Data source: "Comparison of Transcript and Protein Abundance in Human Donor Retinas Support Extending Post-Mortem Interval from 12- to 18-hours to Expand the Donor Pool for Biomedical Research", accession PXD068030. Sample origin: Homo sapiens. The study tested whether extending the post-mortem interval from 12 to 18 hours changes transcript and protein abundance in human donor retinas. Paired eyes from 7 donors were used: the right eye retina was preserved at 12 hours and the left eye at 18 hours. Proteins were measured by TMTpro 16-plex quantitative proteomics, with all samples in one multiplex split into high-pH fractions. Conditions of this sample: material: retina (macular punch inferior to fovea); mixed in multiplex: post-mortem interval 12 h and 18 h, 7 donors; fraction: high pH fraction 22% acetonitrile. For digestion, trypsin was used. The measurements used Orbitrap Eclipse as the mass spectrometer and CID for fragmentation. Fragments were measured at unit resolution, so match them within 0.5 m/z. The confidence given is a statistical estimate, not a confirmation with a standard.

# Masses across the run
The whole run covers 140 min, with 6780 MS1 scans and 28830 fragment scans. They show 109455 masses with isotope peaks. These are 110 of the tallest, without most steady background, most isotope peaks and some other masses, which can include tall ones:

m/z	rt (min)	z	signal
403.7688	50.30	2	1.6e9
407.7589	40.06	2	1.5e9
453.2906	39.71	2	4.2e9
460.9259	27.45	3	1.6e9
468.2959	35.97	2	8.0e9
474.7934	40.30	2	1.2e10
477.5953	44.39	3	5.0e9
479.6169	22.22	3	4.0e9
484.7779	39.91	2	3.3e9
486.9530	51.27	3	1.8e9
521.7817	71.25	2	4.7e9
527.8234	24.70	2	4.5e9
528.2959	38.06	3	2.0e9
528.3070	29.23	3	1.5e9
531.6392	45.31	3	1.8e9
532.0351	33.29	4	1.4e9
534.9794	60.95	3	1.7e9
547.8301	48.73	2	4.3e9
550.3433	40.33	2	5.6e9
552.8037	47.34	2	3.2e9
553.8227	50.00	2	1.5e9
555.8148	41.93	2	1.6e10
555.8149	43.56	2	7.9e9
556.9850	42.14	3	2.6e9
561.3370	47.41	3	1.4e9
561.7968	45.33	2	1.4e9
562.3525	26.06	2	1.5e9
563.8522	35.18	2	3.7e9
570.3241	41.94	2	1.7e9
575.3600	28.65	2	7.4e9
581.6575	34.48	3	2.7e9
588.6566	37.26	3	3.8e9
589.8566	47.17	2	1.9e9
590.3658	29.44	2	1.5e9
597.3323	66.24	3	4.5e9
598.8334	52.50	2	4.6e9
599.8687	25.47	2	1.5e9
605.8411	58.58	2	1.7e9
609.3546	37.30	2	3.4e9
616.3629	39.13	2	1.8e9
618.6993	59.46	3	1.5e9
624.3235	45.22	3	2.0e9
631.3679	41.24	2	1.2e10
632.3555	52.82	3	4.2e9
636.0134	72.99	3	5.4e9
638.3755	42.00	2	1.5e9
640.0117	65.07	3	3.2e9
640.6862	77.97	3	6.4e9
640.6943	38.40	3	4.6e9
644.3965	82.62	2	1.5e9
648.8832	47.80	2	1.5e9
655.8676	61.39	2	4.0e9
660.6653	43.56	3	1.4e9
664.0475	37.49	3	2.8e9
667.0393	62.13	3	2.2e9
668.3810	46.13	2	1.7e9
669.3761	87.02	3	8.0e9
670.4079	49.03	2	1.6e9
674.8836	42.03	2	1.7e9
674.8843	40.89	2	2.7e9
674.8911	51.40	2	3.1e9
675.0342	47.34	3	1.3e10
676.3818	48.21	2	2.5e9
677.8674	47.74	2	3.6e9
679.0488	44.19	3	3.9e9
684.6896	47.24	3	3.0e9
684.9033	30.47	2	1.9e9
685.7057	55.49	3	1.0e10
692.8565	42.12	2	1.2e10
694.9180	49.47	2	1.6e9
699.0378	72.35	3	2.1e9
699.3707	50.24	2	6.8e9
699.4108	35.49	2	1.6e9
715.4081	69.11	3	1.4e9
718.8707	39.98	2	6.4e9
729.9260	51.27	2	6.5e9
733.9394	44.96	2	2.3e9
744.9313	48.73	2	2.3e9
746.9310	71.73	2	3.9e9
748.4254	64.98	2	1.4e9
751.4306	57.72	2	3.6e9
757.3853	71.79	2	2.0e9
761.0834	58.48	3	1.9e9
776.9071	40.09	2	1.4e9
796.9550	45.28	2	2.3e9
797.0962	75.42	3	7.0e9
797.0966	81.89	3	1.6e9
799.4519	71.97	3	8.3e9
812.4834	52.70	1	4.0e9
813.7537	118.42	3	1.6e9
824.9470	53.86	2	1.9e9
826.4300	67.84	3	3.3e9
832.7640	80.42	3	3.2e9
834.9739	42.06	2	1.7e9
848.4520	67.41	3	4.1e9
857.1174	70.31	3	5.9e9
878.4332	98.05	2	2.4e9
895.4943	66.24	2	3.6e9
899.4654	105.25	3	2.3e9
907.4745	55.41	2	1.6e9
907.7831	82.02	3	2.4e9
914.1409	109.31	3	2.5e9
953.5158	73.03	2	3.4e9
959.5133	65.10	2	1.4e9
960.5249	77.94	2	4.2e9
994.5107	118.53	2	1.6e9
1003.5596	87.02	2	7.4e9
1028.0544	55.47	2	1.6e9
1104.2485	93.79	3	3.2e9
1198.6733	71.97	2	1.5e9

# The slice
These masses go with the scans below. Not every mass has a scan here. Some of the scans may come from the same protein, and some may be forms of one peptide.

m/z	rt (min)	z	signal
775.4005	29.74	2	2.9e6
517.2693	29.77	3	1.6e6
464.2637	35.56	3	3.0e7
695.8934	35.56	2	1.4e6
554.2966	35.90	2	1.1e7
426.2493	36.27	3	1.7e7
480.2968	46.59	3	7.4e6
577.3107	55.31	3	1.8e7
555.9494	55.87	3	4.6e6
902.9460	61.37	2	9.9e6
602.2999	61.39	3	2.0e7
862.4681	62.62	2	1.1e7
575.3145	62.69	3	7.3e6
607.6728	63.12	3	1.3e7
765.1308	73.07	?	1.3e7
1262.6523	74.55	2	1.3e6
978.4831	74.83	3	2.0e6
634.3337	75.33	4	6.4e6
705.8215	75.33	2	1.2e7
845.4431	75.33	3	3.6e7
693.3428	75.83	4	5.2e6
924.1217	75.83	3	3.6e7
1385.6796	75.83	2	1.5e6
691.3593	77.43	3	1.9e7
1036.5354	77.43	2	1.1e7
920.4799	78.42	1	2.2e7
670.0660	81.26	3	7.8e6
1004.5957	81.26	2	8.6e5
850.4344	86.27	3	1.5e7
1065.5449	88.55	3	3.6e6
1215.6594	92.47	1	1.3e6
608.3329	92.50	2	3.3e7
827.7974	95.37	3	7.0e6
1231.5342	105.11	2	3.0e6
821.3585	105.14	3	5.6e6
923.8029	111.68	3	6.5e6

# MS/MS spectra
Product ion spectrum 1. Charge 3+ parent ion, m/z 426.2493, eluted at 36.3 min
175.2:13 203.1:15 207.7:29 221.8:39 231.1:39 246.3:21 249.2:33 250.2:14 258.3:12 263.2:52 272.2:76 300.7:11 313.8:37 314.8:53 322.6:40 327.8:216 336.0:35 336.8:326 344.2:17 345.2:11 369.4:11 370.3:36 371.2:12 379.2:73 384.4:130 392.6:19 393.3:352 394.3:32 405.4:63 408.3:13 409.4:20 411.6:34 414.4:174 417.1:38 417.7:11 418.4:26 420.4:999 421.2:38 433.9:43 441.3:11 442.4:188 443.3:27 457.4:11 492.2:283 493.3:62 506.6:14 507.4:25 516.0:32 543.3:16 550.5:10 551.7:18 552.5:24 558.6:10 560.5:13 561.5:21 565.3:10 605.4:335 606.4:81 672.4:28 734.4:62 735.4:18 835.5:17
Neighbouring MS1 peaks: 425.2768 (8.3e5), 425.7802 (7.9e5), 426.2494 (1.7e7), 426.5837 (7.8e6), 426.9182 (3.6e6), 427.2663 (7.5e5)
What each peak is: 246.3 y2, 492.2 y4, 605.4 y5, 734.4 y6, 418.4 y7++, 442.4 b1, 221.8 b1++, 272.2 b2++, 672.4 b3, 336.8 b3++, 327.8 b3-H2O++, 384.4 b4-H2O++, 414.4 a1, 393.3 y3 or b4++, 420.4 p-H2O+++, 443.3 b1 isotope, 493.3 y4 isotope, 606.4 y5 isotope, 735.4 y6 isotope
Proposed sequence: (tmtpro)-HTEIVFAR (very strong, 99%)
From: Sodium/potassium-transporting ATPase subunit alpha-3 (ATP1A3, P13637) (or a close relative)

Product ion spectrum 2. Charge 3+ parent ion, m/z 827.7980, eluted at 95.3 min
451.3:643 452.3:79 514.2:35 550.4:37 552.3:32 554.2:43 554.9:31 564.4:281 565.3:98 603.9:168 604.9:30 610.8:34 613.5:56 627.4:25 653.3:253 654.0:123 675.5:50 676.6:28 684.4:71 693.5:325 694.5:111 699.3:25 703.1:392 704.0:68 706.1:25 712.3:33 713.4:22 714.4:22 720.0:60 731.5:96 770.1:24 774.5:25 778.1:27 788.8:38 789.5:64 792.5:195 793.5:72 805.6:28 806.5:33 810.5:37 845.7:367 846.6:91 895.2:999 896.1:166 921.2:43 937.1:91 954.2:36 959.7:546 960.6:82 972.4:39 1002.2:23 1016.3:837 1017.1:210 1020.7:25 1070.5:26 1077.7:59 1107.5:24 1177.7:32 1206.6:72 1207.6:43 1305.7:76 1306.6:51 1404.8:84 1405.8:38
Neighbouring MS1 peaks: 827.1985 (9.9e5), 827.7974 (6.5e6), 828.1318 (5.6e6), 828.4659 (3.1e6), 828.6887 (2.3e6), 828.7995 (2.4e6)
What each peak is: 451.3 y1, 564.4 y2, 693.5 y3, 792.5 y4, 1020.7 y6, 1077.7 y7, 1107.5 b7, 1206.6 b8, 603.9 b8++, 1305.7 b9, 653.3 b9++, 1404.8 b10, 703.1 b10++, 731.5 b11++, 845.7 b13++, 895.2 b14++, 959.7 b15++, 1016.3 b16++, 675.5 y3-H2O, 774.5 y4-H2O, 452.3 y1 isotope, 676.6 y3-H2O isotope, 694.5 y3 isotope, 793.5 y4 isotope, 1207.6 b8 isotope, 1306.6 b9 isotope, 1405.8 b10 isotope
Proposed sequence: (tmtpro)-MQ(deam)VNAEEVVVGDLVEIK(tmtpro) (moderate, 80%)
From: Sodium/potassium-transporting ATPase subunit alpha-3 (ATP1A3, P13637), if the peptide is right

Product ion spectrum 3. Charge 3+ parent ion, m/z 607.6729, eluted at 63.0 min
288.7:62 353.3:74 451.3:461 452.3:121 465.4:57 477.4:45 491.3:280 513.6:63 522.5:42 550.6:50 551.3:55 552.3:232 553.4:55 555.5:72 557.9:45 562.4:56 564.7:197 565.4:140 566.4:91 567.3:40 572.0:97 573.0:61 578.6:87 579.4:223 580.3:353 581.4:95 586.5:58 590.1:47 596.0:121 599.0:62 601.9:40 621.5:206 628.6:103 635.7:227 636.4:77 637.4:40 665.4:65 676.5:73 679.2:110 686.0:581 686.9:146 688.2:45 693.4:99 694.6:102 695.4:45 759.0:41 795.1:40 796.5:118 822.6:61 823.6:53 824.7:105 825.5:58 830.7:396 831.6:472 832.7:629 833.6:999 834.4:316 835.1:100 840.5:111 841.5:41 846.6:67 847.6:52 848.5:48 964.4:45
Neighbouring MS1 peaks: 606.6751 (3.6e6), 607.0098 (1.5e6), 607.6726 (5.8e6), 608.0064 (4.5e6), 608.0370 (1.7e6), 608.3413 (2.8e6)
What each peak is: 451.3 y1, 580.3 y2, 693.4 y3, 840.5 y4, 491.3 b5++, 564.7 b6++, 621.5 b7++, 686.0 b8++, 452.3 y1 isotope, 581.4 y2 isotope, 841.5 y4 isotope
Proposed sequence: (tmtpro)-RDEFEFLEK(tmtpro) (very strong, 99%)
From: E3 ubiquitin/ISG15 ligase TRIM25 (TRIM25, Q14258)

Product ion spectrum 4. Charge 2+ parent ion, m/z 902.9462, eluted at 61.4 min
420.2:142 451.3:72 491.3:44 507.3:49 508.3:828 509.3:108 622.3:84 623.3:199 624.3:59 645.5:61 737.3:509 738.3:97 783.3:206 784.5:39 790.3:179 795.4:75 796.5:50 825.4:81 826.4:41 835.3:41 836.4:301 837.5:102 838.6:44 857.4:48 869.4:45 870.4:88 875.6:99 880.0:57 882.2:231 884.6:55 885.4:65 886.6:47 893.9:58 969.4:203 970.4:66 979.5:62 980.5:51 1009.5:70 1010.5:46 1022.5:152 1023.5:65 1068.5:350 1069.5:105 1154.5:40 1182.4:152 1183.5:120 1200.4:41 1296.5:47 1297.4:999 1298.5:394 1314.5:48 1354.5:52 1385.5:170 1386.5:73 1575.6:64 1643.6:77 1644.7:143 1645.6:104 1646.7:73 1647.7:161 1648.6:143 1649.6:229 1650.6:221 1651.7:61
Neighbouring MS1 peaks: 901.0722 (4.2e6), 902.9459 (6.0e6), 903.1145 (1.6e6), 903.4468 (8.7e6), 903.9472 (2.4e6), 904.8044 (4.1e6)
What each peak is: 451.3 y1, 508.3 y2, 623.3 y3, 783.3 y4, 969.4 y5, 1068.5 y6, 1314.5 y8, 1385.5 y9, 420.2 b1, 622.3 b3, 737.3 b4, 836.4 b5, 1022.5 b6, 1182.4 b7, 1297.4 b8, 1354.5 b9, 1296.5 y8-H2O, 1154.5 a7, 509.3 y2 isotope, 624.3 y3 isotope, 738.3 b4 isotope, 784.5 y4 isotope, 837.5 b5 isotope, 970.4 y5 isotope, 1023.5 b6 isotope, 1069.5 y6 isotope, 1298.5 b8 isotope, 1386.5 y9 isotope
Proposed sequence: (tmtpro)-DAMDVWC(cam)N(deam)GK(tmtpro) (very strong, 99%)
From: Fas apoptotic inhibitory molecule 1 (FAIM, Q9NVQ4)

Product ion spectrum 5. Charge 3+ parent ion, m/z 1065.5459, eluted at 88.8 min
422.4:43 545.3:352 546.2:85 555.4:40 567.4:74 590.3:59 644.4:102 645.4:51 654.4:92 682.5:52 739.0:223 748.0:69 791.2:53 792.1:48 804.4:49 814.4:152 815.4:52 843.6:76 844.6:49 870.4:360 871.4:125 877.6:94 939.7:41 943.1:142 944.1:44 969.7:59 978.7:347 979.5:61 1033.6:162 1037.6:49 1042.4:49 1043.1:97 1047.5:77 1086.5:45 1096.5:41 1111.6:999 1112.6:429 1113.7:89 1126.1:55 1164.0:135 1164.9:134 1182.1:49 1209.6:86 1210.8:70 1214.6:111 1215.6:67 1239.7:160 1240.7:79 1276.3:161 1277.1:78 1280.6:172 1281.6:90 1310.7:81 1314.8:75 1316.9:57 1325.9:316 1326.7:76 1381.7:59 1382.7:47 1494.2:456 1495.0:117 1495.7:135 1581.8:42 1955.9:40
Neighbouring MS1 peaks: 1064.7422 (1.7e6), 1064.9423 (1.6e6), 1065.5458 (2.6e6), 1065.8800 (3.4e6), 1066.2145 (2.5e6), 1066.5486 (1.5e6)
What each peak is: 545.3 y5, 644.4 y6, 814.4 y8, 1111.6 y11, 1239.7 y12, 1310.7 y13, 555.4 b2, 654.4 b3, 870.4 b5, 1096.5 b7, 1209.6 b8, 1280.6 b9, 1381.7 b10, 1495.0 b11, 1581.8 b12, 877.6 b14++, 943.1 b15++, 1955.9 b16, 978.7 b16++, 1042.4 b17++, 1276.3 b22++, 1325.9 b23++, 969.7 b16-H2O++, 1033.6 b17-H2O++, 1182.1 b20-H2O++, 1316.9 b23-H2O++, 546.2 y5 isotope, 645.4 y6 isotope, 815.4 y8 isotope, 871.4 b5 isotope, 1112.6 y11 isotope, 1240.7 y12 isotope, 1281.6 b9 isotope, 1382.7 b10 isotope
Proposed sequence: (tmtpro)-SYVSEPELATLSGDMAQPSLGLVGPESR (very strong, 99%)
From: Pleckstrin homology domain-containing family A member 7 (PLEKHA7, Q6IQ23)

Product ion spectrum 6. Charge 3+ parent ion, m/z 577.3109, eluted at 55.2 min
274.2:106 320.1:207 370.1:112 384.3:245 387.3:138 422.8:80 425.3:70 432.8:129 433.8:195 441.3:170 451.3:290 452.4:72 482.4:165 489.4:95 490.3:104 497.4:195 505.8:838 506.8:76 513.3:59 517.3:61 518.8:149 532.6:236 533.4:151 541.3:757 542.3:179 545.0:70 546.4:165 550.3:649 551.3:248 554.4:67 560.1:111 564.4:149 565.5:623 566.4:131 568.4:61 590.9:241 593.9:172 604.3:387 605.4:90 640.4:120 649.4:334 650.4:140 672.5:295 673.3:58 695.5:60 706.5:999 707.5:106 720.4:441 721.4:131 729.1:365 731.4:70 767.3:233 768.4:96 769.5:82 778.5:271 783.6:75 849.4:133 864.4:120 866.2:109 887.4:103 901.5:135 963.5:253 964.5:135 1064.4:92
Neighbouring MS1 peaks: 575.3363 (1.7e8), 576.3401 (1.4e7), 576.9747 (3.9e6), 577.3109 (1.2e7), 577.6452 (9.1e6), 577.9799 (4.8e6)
What each peak is: 274.2 y2, 387.3 y3, 550.3 y4, 649.4 y5, 720.4 y6, 849.4 y7, 425.3 y7++, 963.5 y8, 482.4 y8++, 490.3 b2, 604.3 b3, 767.3 b4, 505.8 b6++, 541.3 b7++, 590.9 b8++, 672.5 b9++, 729.1 b10++, 778.5 b11++, 864.4 b5-NH3, 551.3 y4 isotope, 605.4 b3 isotope, 650.4 y5 isotope, 721.4 y6 isotope, 768.4 b4 isotope, 964.5 y8 isotope
Proposed sequence: (tmtpro)-ANNYNEAVYLVR (very strong, 99%)
From: Nuclear cap-binding protein subunit 1 (NCBP1, Q09161)

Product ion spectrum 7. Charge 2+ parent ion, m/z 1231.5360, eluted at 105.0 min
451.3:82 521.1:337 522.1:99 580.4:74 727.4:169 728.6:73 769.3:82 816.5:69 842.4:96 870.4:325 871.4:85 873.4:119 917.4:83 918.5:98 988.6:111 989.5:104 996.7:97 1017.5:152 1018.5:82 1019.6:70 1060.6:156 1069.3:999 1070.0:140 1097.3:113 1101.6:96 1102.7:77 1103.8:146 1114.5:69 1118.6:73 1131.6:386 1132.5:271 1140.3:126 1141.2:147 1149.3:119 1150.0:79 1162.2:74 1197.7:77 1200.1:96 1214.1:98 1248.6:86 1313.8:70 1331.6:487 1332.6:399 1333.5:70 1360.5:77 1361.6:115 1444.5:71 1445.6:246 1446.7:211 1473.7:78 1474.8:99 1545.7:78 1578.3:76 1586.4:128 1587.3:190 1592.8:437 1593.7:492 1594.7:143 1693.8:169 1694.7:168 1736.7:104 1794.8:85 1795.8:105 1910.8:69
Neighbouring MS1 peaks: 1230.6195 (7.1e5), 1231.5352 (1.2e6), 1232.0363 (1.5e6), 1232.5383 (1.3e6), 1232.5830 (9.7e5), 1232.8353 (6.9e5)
What each peak is: 769.3 y6, 870.4 y7, 1017.5 y8, 1131.6 y9, 580.4 b3, 727.4 b4, 842.4 b5, 1331.6 b9, 1445.6 b10, 1592.8 b11, 1693.8 b12, 1794.8 b13, 1114.5 y9-NH3, 728.6 b4 isotope, 871.4 y7 isotope, 1018.5 y8 isotope, 1132.5 y9 isotope, 1332.6 b9 isotope, 1446.7 b10 isotope, 1593.7 b11 isotope, 1694.7 b12 isotope, 1795.8 b13 isotope
Proposed sequence: (tmtpro)-GFAFDC(cam)DDVNFTTDNLC(cam)F (strong, 90%)
From: Sodium/potassium-transporting ATPase subunit alpha-3 (ATP1A3, P13637)

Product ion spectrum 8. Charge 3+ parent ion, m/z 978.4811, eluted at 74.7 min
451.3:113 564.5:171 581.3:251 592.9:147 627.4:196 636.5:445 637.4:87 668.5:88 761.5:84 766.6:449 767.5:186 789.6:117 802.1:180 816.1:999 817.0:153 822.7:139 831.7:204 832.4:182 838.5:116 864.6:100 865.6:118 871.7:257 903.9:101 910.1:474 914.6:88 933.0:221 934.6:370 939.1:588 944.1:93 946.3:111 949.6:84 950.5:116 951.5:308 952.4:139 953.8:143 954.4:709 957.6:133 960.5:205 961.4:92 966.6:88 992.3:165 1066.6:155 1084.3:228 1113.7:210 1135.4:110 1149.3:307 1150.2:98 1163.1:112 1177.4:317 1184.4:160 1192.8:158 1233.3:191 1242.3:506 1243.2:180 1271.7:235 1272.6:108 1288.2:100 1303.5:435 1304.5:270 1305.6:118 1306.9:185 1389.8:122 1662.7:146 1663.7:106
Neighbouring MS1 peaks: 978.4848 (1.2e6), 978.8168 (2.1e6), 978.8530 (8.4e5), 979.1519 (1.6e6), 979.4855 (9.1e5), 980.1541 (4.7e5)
What each peak is: 451.3 y4, 1303.5 y12, 1662.7 y15, 831.7 y15++, 903.9 y17++, 1084.3 y20++, 668.5 b3, 838.5 b5, 564.5 b7++, 592.9 b8++, 1271.7 b9, 636.5 b9++, 816.1 b12++, 864.6 b13++, 1113.7 b17++, 1149.3 b18++, 1192.8 b19++, 1242.3 b20++, 1306.9 b21++, 871.7 b21+++, 910.1 b22+++, 939.1 b23+++, 1233.3 b20-H2O++, 766.6 b11++ or b18+++, 1272.6 b9 isotope, 1304.5 y12 isotope, 1663.7 y15 isotope
Proposed sequence: (tmtpro)-HIIVAC(cam)EGSPYVPVHFDASVEDST (very strong, 99%)
From: Ribonuclease pancreatic (RNASE1, P07998)

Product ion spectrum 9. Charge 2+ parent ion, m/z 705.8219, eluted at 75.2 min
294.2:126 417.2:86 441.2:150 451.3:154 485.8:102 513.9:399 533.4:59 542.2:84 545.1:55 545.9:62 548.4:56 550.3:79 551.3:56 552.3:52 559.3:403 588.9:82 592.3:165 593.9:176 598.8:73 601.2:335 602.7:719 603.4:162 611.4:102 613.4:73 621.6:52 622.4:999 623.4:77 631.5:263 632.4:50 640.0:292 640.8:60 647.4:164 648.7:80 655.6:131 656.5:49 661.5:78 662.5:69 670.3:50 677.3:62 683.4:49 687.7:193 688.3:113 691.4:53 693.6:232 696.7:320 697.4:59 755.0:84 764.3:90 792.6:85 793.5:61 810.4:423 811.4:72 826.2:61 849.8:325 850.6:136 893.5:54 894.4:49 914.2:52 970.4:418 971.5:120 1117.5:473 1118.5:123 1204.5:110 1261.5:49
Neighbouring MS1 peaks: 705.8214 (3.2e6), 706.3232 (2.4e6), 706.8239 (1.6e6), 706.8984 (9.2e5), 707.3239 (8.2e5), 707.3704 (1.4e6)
What each peak is: 294.2 y3, 441.2 y4, 601.2 y5, 764.3 y6, 533.4 b2, 647.4 b3, 810.4 b4, 970.4 b5, 1117.5 b6, 1204.5 b7, 1261.5 b8, 696.7 p-H2O++, 811.4 b4 isotope, 971.5 b5 isotope, 1118.5 b6 isotope
Proposed sequence: (tmtpro)-DLNYC(cam)FSGM (very strong, 99%)
From: Heterogeneous nuclear ribonucleoprotein H (HNRNPH1, P31943) (or a close relative)

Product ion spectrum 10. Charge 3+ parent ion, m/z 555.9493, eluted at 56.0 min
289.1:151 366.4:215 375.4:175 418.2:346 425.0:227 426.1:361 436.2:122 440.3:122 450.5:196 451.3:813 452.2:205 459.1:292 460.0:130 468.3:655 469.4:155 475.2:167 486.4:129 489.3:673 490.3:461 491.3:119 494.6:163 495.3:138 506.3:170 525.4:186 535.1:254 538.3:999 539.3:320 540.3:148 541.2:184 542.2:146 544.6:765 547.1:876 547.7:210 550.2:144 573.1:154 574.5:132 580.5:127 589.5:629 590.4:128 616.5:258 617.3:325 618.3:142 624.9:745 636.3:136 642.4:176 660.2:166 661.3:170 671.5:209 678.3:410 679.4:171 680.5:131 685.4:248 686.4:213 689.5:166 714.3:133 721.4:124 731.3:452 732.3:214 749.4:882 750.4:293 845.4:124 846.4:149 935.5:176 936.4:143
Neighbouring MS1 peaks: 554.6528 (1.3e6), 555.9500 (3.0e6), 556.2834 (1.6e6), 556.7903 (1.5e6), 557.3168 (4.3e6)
What each peak is: 289.1 y2, 418.2 y3, 489.3 y4, 617.3 y5, 731.3 y6, 366.4 y6++, 678.3 b3, 749.4 b4, 935.5 b5, 468.3 b5++, 525.4 b6++, 589.5 b7++, 624.9 b8++, 689.5 b9++, 459.1 y7++ or b5-H2O++, 550.2 p-H2O+++, 618.3 y5 isotope, 679.4 b3 isotope, 732.3 y6 isotope, 750.4 b4 isotope
Proposed sequence: (tmtpro)-ELMAWNQAENR (very strong, 99%)
From: Small ribosomal subunit protein mS26 (MRPS26, Q9BYN8)

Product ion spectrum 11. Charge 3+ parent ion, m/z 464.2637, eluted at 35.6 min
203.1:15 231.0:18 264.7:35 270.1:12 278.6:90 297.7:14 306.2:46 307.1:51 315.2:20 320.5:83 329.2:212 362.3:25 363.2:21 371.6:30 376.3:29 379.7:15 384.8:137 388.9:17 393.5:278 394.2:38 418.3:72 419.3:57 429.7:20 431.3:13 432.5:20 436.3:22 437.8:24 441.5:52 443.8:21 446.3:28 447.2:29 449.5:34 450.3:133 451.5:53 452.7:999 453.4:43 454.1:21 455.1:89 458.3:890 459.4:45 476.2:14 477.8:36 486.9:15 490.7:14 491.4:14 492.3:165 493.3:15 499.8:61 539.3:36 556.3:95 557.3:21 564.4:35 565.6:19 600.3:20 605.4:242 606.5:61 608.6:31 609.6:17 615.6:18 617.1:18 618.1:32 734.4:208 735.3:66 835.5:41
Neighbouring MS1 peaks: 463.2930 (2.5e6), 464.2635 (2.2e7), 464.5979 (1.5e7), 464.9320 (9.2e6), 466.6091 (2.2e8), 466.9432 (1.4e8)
Relative to scan 1, this peptide measures about 114.04 Da heavier. Recurring here: scan 1's y4, y5, y6 and y7++. Moved by the same mass, divided by the ion's charge: that scan's b1 to 556.3 (b2 here), b1++ to 278.6 (b2++ here), b2++ to 329.2 (b3++ here), b3++ to 393.5 (b4++ here).
What each peak is: 492.3 y4, 605.4 y5, 734.4 y6, 835.5 y7, 418.3 y7++, 556.3 b2, 278.6 b2++, 329.2 b3++, 393.5 b4++, 450.3 b5++, 499.8 b6++, 539.3 b2-NH3, 384.8 b4-H2O++, 458.3 p-H2O+++, 493.3 y4 isotope, 557.3 b2 isotope, 606.5 y5 isotope, 735.3 y6 isotope
Proposed sequence: (tmtpro)-NHTEIVFAR (very strong, 99%)
From: Sodium/potassium-transporting ATPase subunit alpha-3 (ATP1A3, P13637) (or a close relative)

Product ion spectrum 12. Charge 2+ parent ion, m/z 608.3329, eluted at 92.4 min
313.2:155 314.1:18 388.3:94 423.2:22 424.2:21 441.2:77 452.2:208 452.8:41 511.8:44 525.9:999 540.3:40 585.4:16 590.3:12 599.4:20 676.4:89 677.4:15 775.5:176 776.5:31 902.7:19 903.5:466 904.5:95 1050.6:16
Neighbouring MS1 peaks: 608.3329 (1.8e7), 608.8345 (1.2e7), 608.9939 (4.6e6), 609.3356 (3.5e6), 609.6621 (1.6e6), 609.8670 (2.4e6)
What each peak is: 313.2 y2, 441.2 y3, 540.3 y4, 676.4 b3, 775.5 b4, 903.5 b5, 1050.6 b6, 423.2 y3-H2O, 677.4 b3 isotope, 776.5 b4 isotope, 904.5 b5 isotope
Proposed sequence: (tmtpro)-EEIVQFF (very strong, 99%)
From: Heterogeneous nuclear ribonucleoprotein H (HNRNPH1, P31943) (or a close relative)

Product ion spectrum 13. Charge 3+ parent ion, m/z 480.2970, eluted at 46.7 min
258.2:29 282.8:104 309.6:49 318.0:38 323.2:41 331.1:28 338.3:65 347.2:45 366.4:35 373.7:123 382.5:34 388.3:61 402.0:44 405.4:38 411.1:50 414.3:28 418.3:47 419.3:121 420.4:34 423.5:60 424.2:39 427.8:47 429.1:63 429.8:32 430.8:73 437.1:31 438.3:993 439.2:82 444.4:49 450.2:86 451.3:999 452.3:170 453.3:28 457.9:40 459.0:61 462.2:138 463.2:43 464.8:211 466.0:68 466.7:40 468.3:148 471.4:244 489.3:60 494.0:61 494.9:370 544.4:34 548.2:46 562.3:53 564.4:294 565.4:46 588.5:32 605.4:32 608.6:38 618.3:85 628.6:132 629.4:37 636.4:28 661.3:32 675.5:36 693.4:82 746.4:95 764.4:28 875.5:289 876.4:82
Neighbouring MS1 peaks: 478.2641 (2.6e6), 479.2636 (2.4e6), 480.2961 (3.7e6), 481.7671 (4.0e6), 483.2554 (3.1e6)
What each peak is: 451.3 y1, 564.4 y2, 282.8 y2++, 693.4 y3, 418.3 b1, 489.3 b2, 618.3 b3, 746.4 b4, 373.7 b4++, 875.5 b5, 438.3 b5++, 494.9 b6++, 471.4 b2-H2O, 452.3 y1 isotope, 565.4 y2 isotope, 876.4 b5 isotope
Proposed sequence: (tmtpro)-IAEQELK(tmtpro) (moderate, 80%)

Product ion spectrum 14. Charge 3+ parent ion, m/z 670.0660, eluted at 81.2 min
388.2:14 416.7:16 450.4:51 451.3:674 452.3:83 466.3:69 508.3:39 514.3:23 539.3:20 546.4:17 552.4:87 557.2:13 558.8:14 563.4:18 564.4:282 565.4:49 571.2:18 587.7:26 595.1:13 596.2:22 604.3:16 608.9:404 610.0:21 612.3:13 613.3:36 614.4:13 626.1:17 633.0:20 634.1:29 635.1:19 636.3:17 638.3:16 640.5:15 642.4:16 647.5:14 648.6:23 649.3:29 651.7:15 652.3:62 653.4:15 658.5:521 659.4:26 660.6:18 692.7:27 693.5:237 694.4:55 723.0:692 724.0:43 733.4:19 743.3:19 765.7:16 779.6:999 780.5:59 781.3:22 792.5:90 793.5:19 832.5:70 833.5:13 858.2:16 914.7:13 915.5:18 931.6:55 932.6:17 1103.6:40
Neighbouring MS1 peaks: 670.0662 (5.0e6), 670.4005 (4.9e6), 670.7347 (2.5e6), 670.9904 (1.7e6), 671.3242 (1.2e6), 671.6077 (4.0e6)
What each peak is: 451.3 y1, 564.4 y2, 693.5 y3, 792.5 y4, 539.3 y7++, 832.5 b5, 931.6 b6, 466.3 b6++, 1103.6 b8, 552.4 b8++, 608.9 b9++, 658.5 b10++, 723.0 b11++, 779.6 b12++, 452.3 y1 isotope, 565.4 y2 isotope, 694.4 y3 isotope, 793.5 y4 isotope, 833.5 b5 isotope, 932.6 b6 isotope
Proposed sequence: (tmtpro)-AEEVVVGDLVEIK(tmtpro) (very strong, 99%)
From: Sodium/potassium-transporting ATPase subunit alpha-3 (ATP1A3, P13637)

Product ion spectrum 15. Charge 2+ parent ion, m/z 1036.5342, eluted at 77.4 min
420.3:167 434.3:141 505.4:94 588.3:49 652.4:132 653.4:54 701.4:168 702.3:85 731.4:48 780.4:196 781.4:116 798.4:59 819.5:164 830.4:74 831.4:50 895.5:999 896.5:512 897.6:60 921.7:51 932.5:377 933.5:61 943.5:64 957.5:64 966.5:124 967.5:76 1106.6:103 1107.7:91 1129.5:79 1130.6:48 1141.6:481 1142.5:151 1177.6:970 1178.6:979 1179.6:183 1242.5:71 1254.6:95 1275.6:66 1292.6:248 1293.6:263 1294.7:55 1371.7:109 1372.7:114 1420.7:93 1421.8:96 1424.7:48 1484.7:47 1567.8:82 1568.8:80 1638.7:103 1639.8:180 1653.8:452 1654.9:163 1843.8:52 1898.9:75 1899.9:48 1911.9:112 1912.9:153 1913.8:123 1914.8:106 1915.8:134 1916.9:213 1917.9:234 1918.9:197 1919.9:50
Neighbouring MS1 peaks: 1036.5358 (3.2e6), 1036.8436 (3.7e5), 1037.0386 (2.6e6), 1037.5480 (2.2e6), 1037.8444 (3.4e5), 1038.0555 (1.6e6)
What each peak is: 588.3 y6, 701.4 y7, 830.4 y8, 943.5 y9, 1106.6 y10, 1177.6 y11, 1292.6 y12, 1420.7 y13, 1567.8 y14, 1638.7 y15, 434.3 b1, 505.4 b2, 652.4 b3, 780.4 b4, 895.5 b5, 966.5 b6, 1129.5 b7, 1371.7 b9, 1484.7 b10, 1275.6 y12-NH3, 653.4 b3 isotope, 702.3 y7 isotope, 781.4 b4 isotope, 831.4 y8 isotope, 896.5 b5 isotope, 967.5 b6 isotope, 1107.7 y10 isotope, 1130.6 b7 isotope, 1372.7 b9 isotope, 1421.8 y13 isotope, 1568.8 y14 isotope
Proposed sequence: (tmtpro)-EAFQN(deam)AYLELGGLGER (very strong, 99%)
From: Sodium/potassium-transporting ATPase subunit alpha-3 (ATP1A3, P13637) (or a close relative)

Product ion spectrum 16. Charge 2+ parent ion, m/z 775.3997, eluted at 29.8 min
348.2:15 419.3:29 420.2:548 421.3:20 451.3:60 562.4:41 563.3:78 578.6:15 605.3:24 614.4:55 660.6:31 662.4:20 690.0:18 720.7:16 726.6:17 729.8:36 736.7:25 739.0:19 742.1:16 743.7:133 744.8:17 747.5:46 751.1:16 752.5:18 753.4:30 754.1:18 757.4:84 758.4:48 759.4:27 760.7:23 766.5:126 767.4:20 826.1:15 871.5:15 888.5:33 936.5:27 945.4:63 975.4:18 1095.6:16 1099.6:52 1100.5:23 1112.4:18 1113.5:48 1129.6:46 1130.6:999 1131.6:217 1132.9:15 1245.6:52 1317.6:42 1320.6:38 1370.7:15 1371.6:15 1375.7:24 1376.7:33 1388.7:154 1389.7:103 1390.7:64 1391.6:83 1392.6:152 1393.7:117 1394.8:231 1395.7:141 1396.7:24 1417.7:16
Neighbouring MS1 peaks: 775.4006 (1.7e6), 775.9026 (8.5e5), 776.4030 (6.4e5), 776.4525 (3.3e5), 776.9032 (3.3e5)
What each peak is: 451.3 y1, 614.4 y2, 888.5 y4, 945.4 y5, 1130.6 y7, 420.2 b1, 605.3 b3, 662.4 b4, 936.5 b6, 1099.6 b7, 757.4 y3-NH3, 1113.5 y7-NH3, 766.5 p-H2O++, 421.3 b1 isotope, 1100.5 b7 isotope, 1131.6 y7 isotope
Proposed sequence: (tmtpro)-N(deam)GQGNC(cam)YK(tmtpro) (strong, 95%)
From: Ribonuclease pancreatic (RNASE1, P07998)

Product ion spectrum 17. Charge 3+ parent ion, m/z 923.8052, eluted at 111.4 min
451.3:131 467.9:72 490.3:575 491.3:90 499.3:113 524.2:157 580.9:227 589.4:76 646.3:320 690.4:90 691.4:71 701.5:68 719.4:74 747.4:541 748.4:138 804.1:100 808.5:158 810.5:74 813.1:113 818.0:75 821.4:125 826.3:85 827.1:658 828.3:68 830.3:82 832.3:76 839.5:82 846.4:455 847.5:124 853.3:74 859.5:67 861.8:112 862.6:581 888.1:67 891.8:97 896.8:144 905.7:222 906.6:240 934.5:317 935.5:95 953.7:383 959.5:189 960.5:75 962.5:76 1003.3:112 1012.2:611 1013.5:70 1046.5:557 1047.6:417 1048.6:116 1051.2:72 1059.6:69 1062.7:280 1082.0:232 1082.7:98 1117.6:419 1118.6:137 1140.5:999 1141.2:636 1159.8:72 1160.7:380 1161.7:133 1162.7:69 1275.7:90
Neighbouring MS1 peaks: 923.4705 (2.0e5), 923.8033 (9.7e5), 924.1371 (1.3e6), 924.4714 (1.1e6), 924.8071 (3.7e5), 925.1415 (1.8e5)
What each peak is: 490.3 y4, 589.4 y5, 646.3 y6, 747.4 y7, 846.4 y8, 959.5 y9, 1046.5 y10, 1117.6 y11, 861.8 y16++, 690.4 b4, 821.4 b5, 934.5 b6, 1160.7 b8, 580.9 b8++, 1275.7 b9, 827.1 b12++, 862.6 b13++, 962.5 b15++, 1012.2 b16++, 1062.7 b17++, 1140.5 b19++, 818.0 b12-H2O++, 953.7 b15-H2O++, 1003.3 b16-H2O++, 491.3 y4 isotope, 748.4 y7 isotope, 847.5 y8 isotope, 935.5 b6 isotope, 960.5 y9 isotope, 1118.6 y11 isotope, 1161.7 b8 isotope
Proposed sequence: (tmtpro)-QAADMILLDDN(deam)FASIVTGVEEGR (strong, 90%)
From: Sodium/potassium-transporting ATPase subunit alpha-3 (ATP1A3, P13637) (or a close relative)

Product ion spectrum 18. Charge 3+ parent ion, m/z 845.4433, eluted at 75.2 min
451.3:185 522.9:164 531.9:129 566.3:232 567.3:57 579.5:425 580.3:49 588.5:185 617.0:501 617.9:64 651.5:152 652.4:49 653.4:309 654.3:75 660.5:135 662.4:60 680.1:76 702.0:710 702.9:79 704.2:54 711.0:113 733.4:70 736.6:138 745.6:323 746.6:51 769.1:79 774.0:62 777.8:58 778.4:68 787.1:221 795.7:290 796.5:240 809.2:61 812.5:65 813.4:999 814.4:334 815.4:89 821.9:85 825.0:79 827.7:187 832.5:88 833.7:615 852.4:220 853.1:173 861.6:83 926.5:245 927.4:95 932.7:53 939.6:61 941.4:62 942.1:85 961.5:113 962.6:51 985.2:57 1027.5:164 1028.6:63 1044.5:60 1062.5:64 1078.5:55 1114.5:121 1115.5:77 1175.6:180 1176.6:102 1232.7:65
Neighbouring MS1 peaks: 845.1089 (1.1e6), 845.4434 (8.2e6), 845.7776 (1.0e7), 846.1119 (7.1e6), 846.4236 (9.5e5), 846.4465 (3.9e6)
What each peak is: 451.3 y1, 566.3 y2, 653.4 y3, 813.4 y4, 926.5 y5, 1027.5 y6, 1114.5 y7, 662.4 b3, 733.4 b4, 832.5 b5, 961.5 b6, 1062.5 b7, 531.9 b7++, 1175.6 b8, 588.5 b8++, 1232.7 b9, 617.0 b9++, 660.5 b10++, 711.0 b11++, 861.6 b14++, 941.4 b15++, 778.4 y12-H2O++, 1044.5 b7-H2O, 651.5 b10-H2O++, 702.0 b11-H2O++, 745.6 b12-H2O++, 567.3 y2 isotope, 654.3 y3 isotope, 814.4 y4 isotope, 927.4 y5 isotope, 962.6 b6 isotope, 1028.6 y6 isotope, 1115.5 y7 isotope, 1176.6 b8 isotope
Proposed sequence: (tmtpro)-N(deam)LEAVETLGSTSTIC(cam)SDK(tmtpro) (strong, 95%)
From: Sodium/potassium-transporting ATPase subunit alpha-3 (ATP1A3, P13637) (or a close relative)

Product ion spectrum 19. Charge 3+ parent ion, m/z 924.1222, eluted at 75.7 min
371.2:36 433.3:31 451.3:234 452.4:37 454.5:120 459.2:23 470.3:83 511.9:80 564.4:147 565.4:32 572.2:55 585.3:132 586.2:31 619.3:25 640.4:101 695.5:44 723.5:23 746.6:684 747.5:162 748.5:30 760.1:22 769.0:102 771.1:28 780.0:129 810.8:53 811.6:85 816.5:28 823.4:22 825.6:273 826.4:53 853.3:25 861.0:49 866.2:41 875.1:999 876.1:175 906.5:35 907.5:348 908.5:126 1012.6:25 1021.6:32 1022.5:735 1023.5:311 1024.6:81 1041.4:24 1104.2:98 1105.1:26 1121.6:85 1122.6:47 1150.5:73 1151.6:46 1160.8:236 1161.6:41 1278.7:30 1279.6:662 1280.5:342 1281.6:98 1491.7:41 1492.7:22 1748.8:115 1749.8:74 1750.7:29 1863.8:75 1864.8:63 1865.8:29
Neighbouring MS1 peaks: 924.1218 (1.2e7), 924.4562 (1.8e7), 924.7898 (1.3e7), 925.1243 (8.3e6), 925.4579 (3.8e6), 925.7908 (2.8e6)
What each peak is: 451.3 y1, 564.4 y2, 695.5 y3, 907.5 y5, 1022.5 y6, 1121.6 y7, 1491.7 y10, 746.6 y10++, 1012.6 y14++, 619.3 b2, 1150.5 b6, 1279.6 b7, 640.4 b7++, 769.0 b9++, 825.6 b10++, 1104.2 b15++, 816.5 b10-H2O++, 454.5 y5++ or b4++, 511.9 y6++ or b5++, 875.1 y12++ or b11++, 1160.8 b16++ or y16-H2O++, 1748.8 b11 or y12, 452.4 y1 isotope, 565.4 y2 isotope, 908.5 y5 isotope, 1023.5 y6 isotope, 1122.6 y7 isotope, 1280.5 b7 isotope, 1492.7 y10 isotope
Proposed sequence: (tmtpro)-QWQC(cam)DQEPC(cam)LVDPDMIK(tmtpro) (very strong, 99%)
From: Tubulointerstitial nephritis antigen-like (TINAGL1, Q9GZM7)

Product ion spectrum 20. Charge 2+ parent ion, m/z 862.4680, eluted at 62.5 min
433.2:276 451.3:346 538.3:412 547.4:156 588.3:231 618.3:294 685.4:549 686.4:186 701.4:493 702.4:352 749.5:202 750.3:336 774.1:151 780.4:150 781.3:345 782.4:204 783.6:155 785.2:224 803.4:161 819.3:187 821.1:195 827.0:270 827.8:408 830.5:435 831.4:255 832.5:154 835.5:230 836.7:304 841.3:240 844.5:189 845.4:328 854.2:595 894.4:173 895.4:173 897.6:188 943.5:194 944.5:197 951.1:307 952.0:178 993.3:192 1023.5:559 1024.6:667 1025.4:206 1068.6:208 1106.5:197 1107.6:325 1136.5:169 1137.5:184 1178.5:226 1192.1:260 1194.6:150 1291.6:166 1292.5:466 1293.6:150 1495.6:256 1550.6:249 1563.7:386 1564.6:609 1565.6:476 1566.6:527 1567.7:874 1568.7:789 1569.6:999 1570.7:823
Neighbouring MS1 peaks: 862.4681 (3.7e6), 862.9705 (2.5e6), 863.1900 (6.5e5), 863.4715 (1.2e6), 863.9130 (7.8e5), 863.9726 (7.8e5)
Against scan 15, this peptide measures about 348.13 Da lighter. Recurring here: that scan's y6, y7, y8, y9 and y10. Shifted by that mass: scan 15's b5 to 547.4 (b2 here), b6 to 618.3 (b3 here), b7 to 781.3 (b4 here), b9 to 1023.5 (b6 here), b10 to 1136.5 (b7 here).
What each peak is: 588.3 y6, 701.4 y7, 830.5 y8, 943.5 y9, 1106.5 y10, 1291.6 y12, 433.2 b1, 547.4 b2, 618.3 b3, 781.3 b4, 894.4 b5, 1023.5 b6, 1136.5 b7, 782.4 b4 isotope, 831.4 y8 isotope
Proposed sequence: (tmtpro)-QNAYLELGGLGER (very strong, 99%)
From: Sodium/potassium-transporting ATPase subunit alpha-3 (ATP1A3, P13637) (or a close relative)

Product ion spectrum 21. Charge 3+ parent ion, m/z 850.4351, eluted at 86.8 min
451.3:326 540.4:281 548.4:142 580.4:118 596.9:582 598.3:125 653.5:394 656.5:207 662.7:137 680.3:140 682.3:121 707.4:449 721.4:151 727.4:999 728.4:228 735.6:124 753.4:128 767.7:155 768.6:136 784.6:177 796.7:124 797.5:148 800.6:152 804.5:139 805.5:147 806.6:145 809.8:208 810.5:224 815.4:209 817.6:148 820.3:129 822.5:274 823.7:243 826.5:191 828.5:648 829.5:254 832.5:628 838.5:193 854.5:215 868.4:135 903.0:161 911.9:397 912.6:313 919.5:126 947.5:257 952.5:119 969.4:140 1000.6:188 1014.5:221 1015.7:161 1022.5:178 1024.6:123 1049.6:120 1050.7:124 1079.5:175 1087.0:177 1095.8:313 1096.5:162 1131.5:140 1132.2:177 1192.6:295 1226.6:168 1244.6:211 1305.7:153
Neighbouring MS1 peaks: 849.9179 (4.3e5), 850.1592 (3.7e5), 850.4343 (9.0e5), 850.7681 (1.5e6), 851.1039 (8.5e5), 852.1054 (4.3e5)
What each peak is: 727.4 y7, 828.5 y8, 1014.5 y10, 1244.6 y12, 707.4 b3, 854.5 b4, 1022.5 b6, 1079.5 b7, 1192.6 b8, 596.9 b8++, 1305.7 b9, 653.5 b9++, 911.9 b14++, 1095.8 b18++, 1131.5 b19++, 1087.0 b18-H2O++, 728.4 y7 isotope, 829.5 y8 isotope, 1015.7 y10 isotope
Proposed sequence: (tmtpro)-C(cam)IEFPAGLIDDGETPEAAALR (strong, 90%)
From: ADP-sugar pyrophosphatase (NUDT5, Q9UKK9)

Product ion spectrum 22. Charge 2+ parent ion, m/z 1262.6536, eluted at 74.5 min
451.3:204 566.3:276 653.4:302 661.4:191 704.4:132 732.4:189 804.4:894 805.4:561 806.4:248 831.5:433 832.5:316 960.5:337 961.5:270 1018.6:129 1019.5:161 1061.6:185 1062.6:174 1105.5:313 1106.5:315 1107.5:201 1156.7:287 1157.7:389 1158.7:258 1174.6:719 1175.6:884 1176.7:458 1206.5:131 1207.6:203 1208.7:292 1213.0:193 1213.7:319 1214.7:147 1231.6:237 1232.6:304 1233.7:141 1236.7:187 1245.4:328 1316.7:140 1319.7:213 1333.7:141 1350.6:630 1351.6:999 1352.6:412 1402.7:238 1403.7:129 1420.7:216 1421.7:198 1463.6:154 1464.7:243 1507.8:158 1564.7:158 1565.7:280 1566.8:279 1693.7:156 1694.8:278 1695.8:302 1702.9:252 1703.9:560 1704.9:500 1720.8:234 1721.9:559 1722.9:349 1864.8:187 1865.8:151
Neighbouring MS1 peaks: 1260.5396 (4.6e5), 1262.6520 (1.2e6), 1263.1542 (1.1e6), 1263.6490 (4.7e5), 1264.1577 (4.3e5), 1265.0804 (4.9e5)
Relative to scan 18, the neutral mass is about 10.02 Da lighter. Recurring here: that scan's y1, y2 and y3.
What each peak is: 451.3 y1, 566.3 y2, 653.4 y3, 804.4 y4, 1018.6 y6, 1105.5 y7, 1206.5 y8, 1350.6 y10, 1463.6 y11, 1564.7 y12, 1693.7 y13, 661.4 b3, 732.4 b4, 831.5 b5, 960.5 b6, 1061.6 b7, 1174.6 b8, 1231.6 b9, 1720.8 b14, 1333.7 y10-NH3, 1156.7 b8-H2O, 1157.7 b8-NH3, 1213.7 b9-H2O, 1402.7 b11-NH3, 1702.9 b14-H2O, 1703.9 b14-NH3, 704.4 a4, 805.4 y4 isotope, 1158.7 b8-NH3 isotope, 1214.7 b9-H2O isotope, 1403.7 b11-NH3 isotope, 1704.9 b14-NH3 isotope
Proposed sequence: (tmtpro)-NLEAVETLGSTSTIC(triox)SDK(tmtpro) (strong, 90%)
From: Sodium/potassium-transporting ATPase subunit alpha-3 (ATP1A3, P13637) (or a close relative)

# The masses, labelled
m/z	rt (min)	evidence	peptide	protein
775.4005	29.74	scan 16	(tmtpro)-N(deam)GQGNC(cam)YK(tmtpro)	RNASE1
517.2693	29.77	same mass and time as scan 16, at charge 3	(tmtpro)-N(deam)GQGNC(cam)YK(tmtpro)	RNASE1
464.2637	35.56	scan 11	(tmtpro)-NHTEIVFAR	ATP1A3 (or a close relative)
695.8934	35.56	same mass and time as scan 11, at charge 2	(tmtpro)-NHTEIVFAR	ATP1A3 (or a close relative)
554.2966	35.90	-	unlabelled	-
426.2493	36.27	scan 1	(tmtpro)-HTEIVFAR	ATP1A3 (or a close relative)
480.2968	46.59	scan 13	(tmtpro)-IAEQELK(tmtpro) (uncertain)	-
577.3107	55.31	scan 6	(tmtpro)-ANNYNEAVYLVR	NCBP1
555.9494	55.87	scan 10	(tmtpro)-ELMAWNQAENR	MRPS26
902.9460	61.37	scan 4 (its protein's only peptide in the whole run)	(tmtpro)-DAMDVWC(cam)N(deam)GK(tmtpro)	FAIM (rests on one peptide)
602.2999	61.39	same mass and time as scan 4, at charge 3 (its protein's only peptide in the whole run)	(tmtpro)-DAMDVWC(cam)N(deam)GK(tmtpro)	FAIM (rests on one peptide)
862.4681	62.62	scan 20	(tmtpro)-QNAYLELGGLGER	ATP1A3 (or a close relative)
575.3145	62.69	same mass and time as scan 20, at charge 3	(tmtpro)-QNAYLELGGLGER	ATP1A3 (or a close relative)
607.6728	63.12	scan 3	(tmtpro)-RDEFEFLEK(tmtpro)	TRIM25
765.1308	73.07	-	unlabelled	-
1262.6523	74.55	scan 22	(tmtpro)-NLEAVETLGSTSTIC(triox)SDK(tmtpro)	ATP1A3 (or a close relative)
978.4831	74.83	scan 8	(tmtpro)-HIIVAC(cam)EGSPYVPVHFDASVEDST	RNASE1
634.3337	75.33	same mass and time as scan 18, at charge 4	(tmtpro)-N(deam)LEAVETLGSTSTIC(cam)SDK(tmtpro)	ATP1A3 (or a close relative)
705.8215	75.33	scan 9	(tmtpro)-DLNYC(cam)FSGM	HNRNPH1 (or a close relative)
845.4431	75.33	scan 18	(tmtpro)-N(deam)LEAVETLGSTSTIC(cam)SDK(tmtpro)	ATP1A3 (or a close relative)
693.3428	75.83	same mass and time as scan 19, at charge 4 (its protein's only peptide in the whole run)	(tmtpro)-QWQC(cam)DQEPC(cam)LVDPDMIK(tmtpro)	TINAGL1 (rests on one peptide)
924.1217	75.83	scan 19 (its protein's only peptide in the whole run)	(tmtpro)-QWQC(cam)DQEPC(cam)LVDPDMIK(tmtpro)	TINAGL1 (rests on one peptide)
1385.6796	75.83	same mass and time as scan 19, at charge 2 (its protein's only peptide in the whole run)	(tmtpro)-QWQC(cam)DQEPC(cam)LVDPDMIK(tmtpro)	TINAGL1 (rests on one peptide)
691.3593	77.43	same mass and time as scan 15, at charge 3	(tmtpro)-EAFQN(deam)AYLELGGLGER	ATP1A3 (or a close relative)
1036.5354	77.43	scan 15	(tmtpro)-EAFQN(deam)AYLELGGLGER	ATP1A3 (or a close relative)
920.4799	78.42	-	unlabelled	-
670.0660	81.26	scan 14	(tmtpro)-AEEVVVGDLVEIK(tmtpro)	ATP1A3
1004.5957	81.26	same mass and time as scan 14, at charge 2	(tmtpro)-AEEVVVGDLVEIK(tmtpro)	ATP1A3
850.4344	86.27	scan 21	(tmtpro)-C(cam)IEFPAGLIDDGETPEAAALR	NUDT5
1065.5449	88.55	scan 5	(tmtpro)-SYVSEPELATLSGDMAQPSLGLVGPESR	PLEKHA7
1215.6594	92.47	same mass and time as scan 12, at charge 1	(tmtpro)-EEIVQFF	HNRNPH1 (or a close relative)
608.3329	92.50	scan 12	(tmtpro)-EEIVQFF	HNRNPH1 (or a close relative)
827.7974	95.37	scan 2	(tmtpro)-MQ(deam)VNAEEVVVGDLVEIK(tmtpro) (uncertain)	ATP1A3, if the peptide is right
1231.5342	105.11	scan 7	(tmtpro)-GFAFDC(cam)DDVNFTTDNLC(cam)F	ATP1A3
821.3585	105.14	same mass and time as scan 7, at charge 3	(tmtpro)-GFAFDC(cam)DDVNFTTDNLC(cam)F	ATP1A3
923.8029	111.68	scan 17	(tmtpro)-QAADMILLDDN(deam)FASIVTGVEEGR	ATP1A3 (or a close relative)

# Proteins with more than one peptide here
- Scans 1, 7, 11, 14, 15, 17, 18, 20 and 22: 8 peptides of Sodium/potassium-transporting ATPase subunit alpha-3 (ATP1A3, P13637). These scans cover residues 172-184, 350-367, 526-541, 558-575, 674-682 and 734-756 of its 1013 residues. 6 of the peptides could also come from a close relative. Scan 2 may belong here too.
- Scans 8 and 16: 2 peptides of Ribonuclease pancreatic (RNASE1, P07998). These scans cover residues 95-102 and 133-156 of its 156 residues.
- Scans 9 and 12: 2 peptides of Heterogeneous nuclear ribonucleoprotein H (HNRNPH1, P31943). These scans cover residues 125-131 and 263-271 of its 449 residues. Each could also come from a close relative.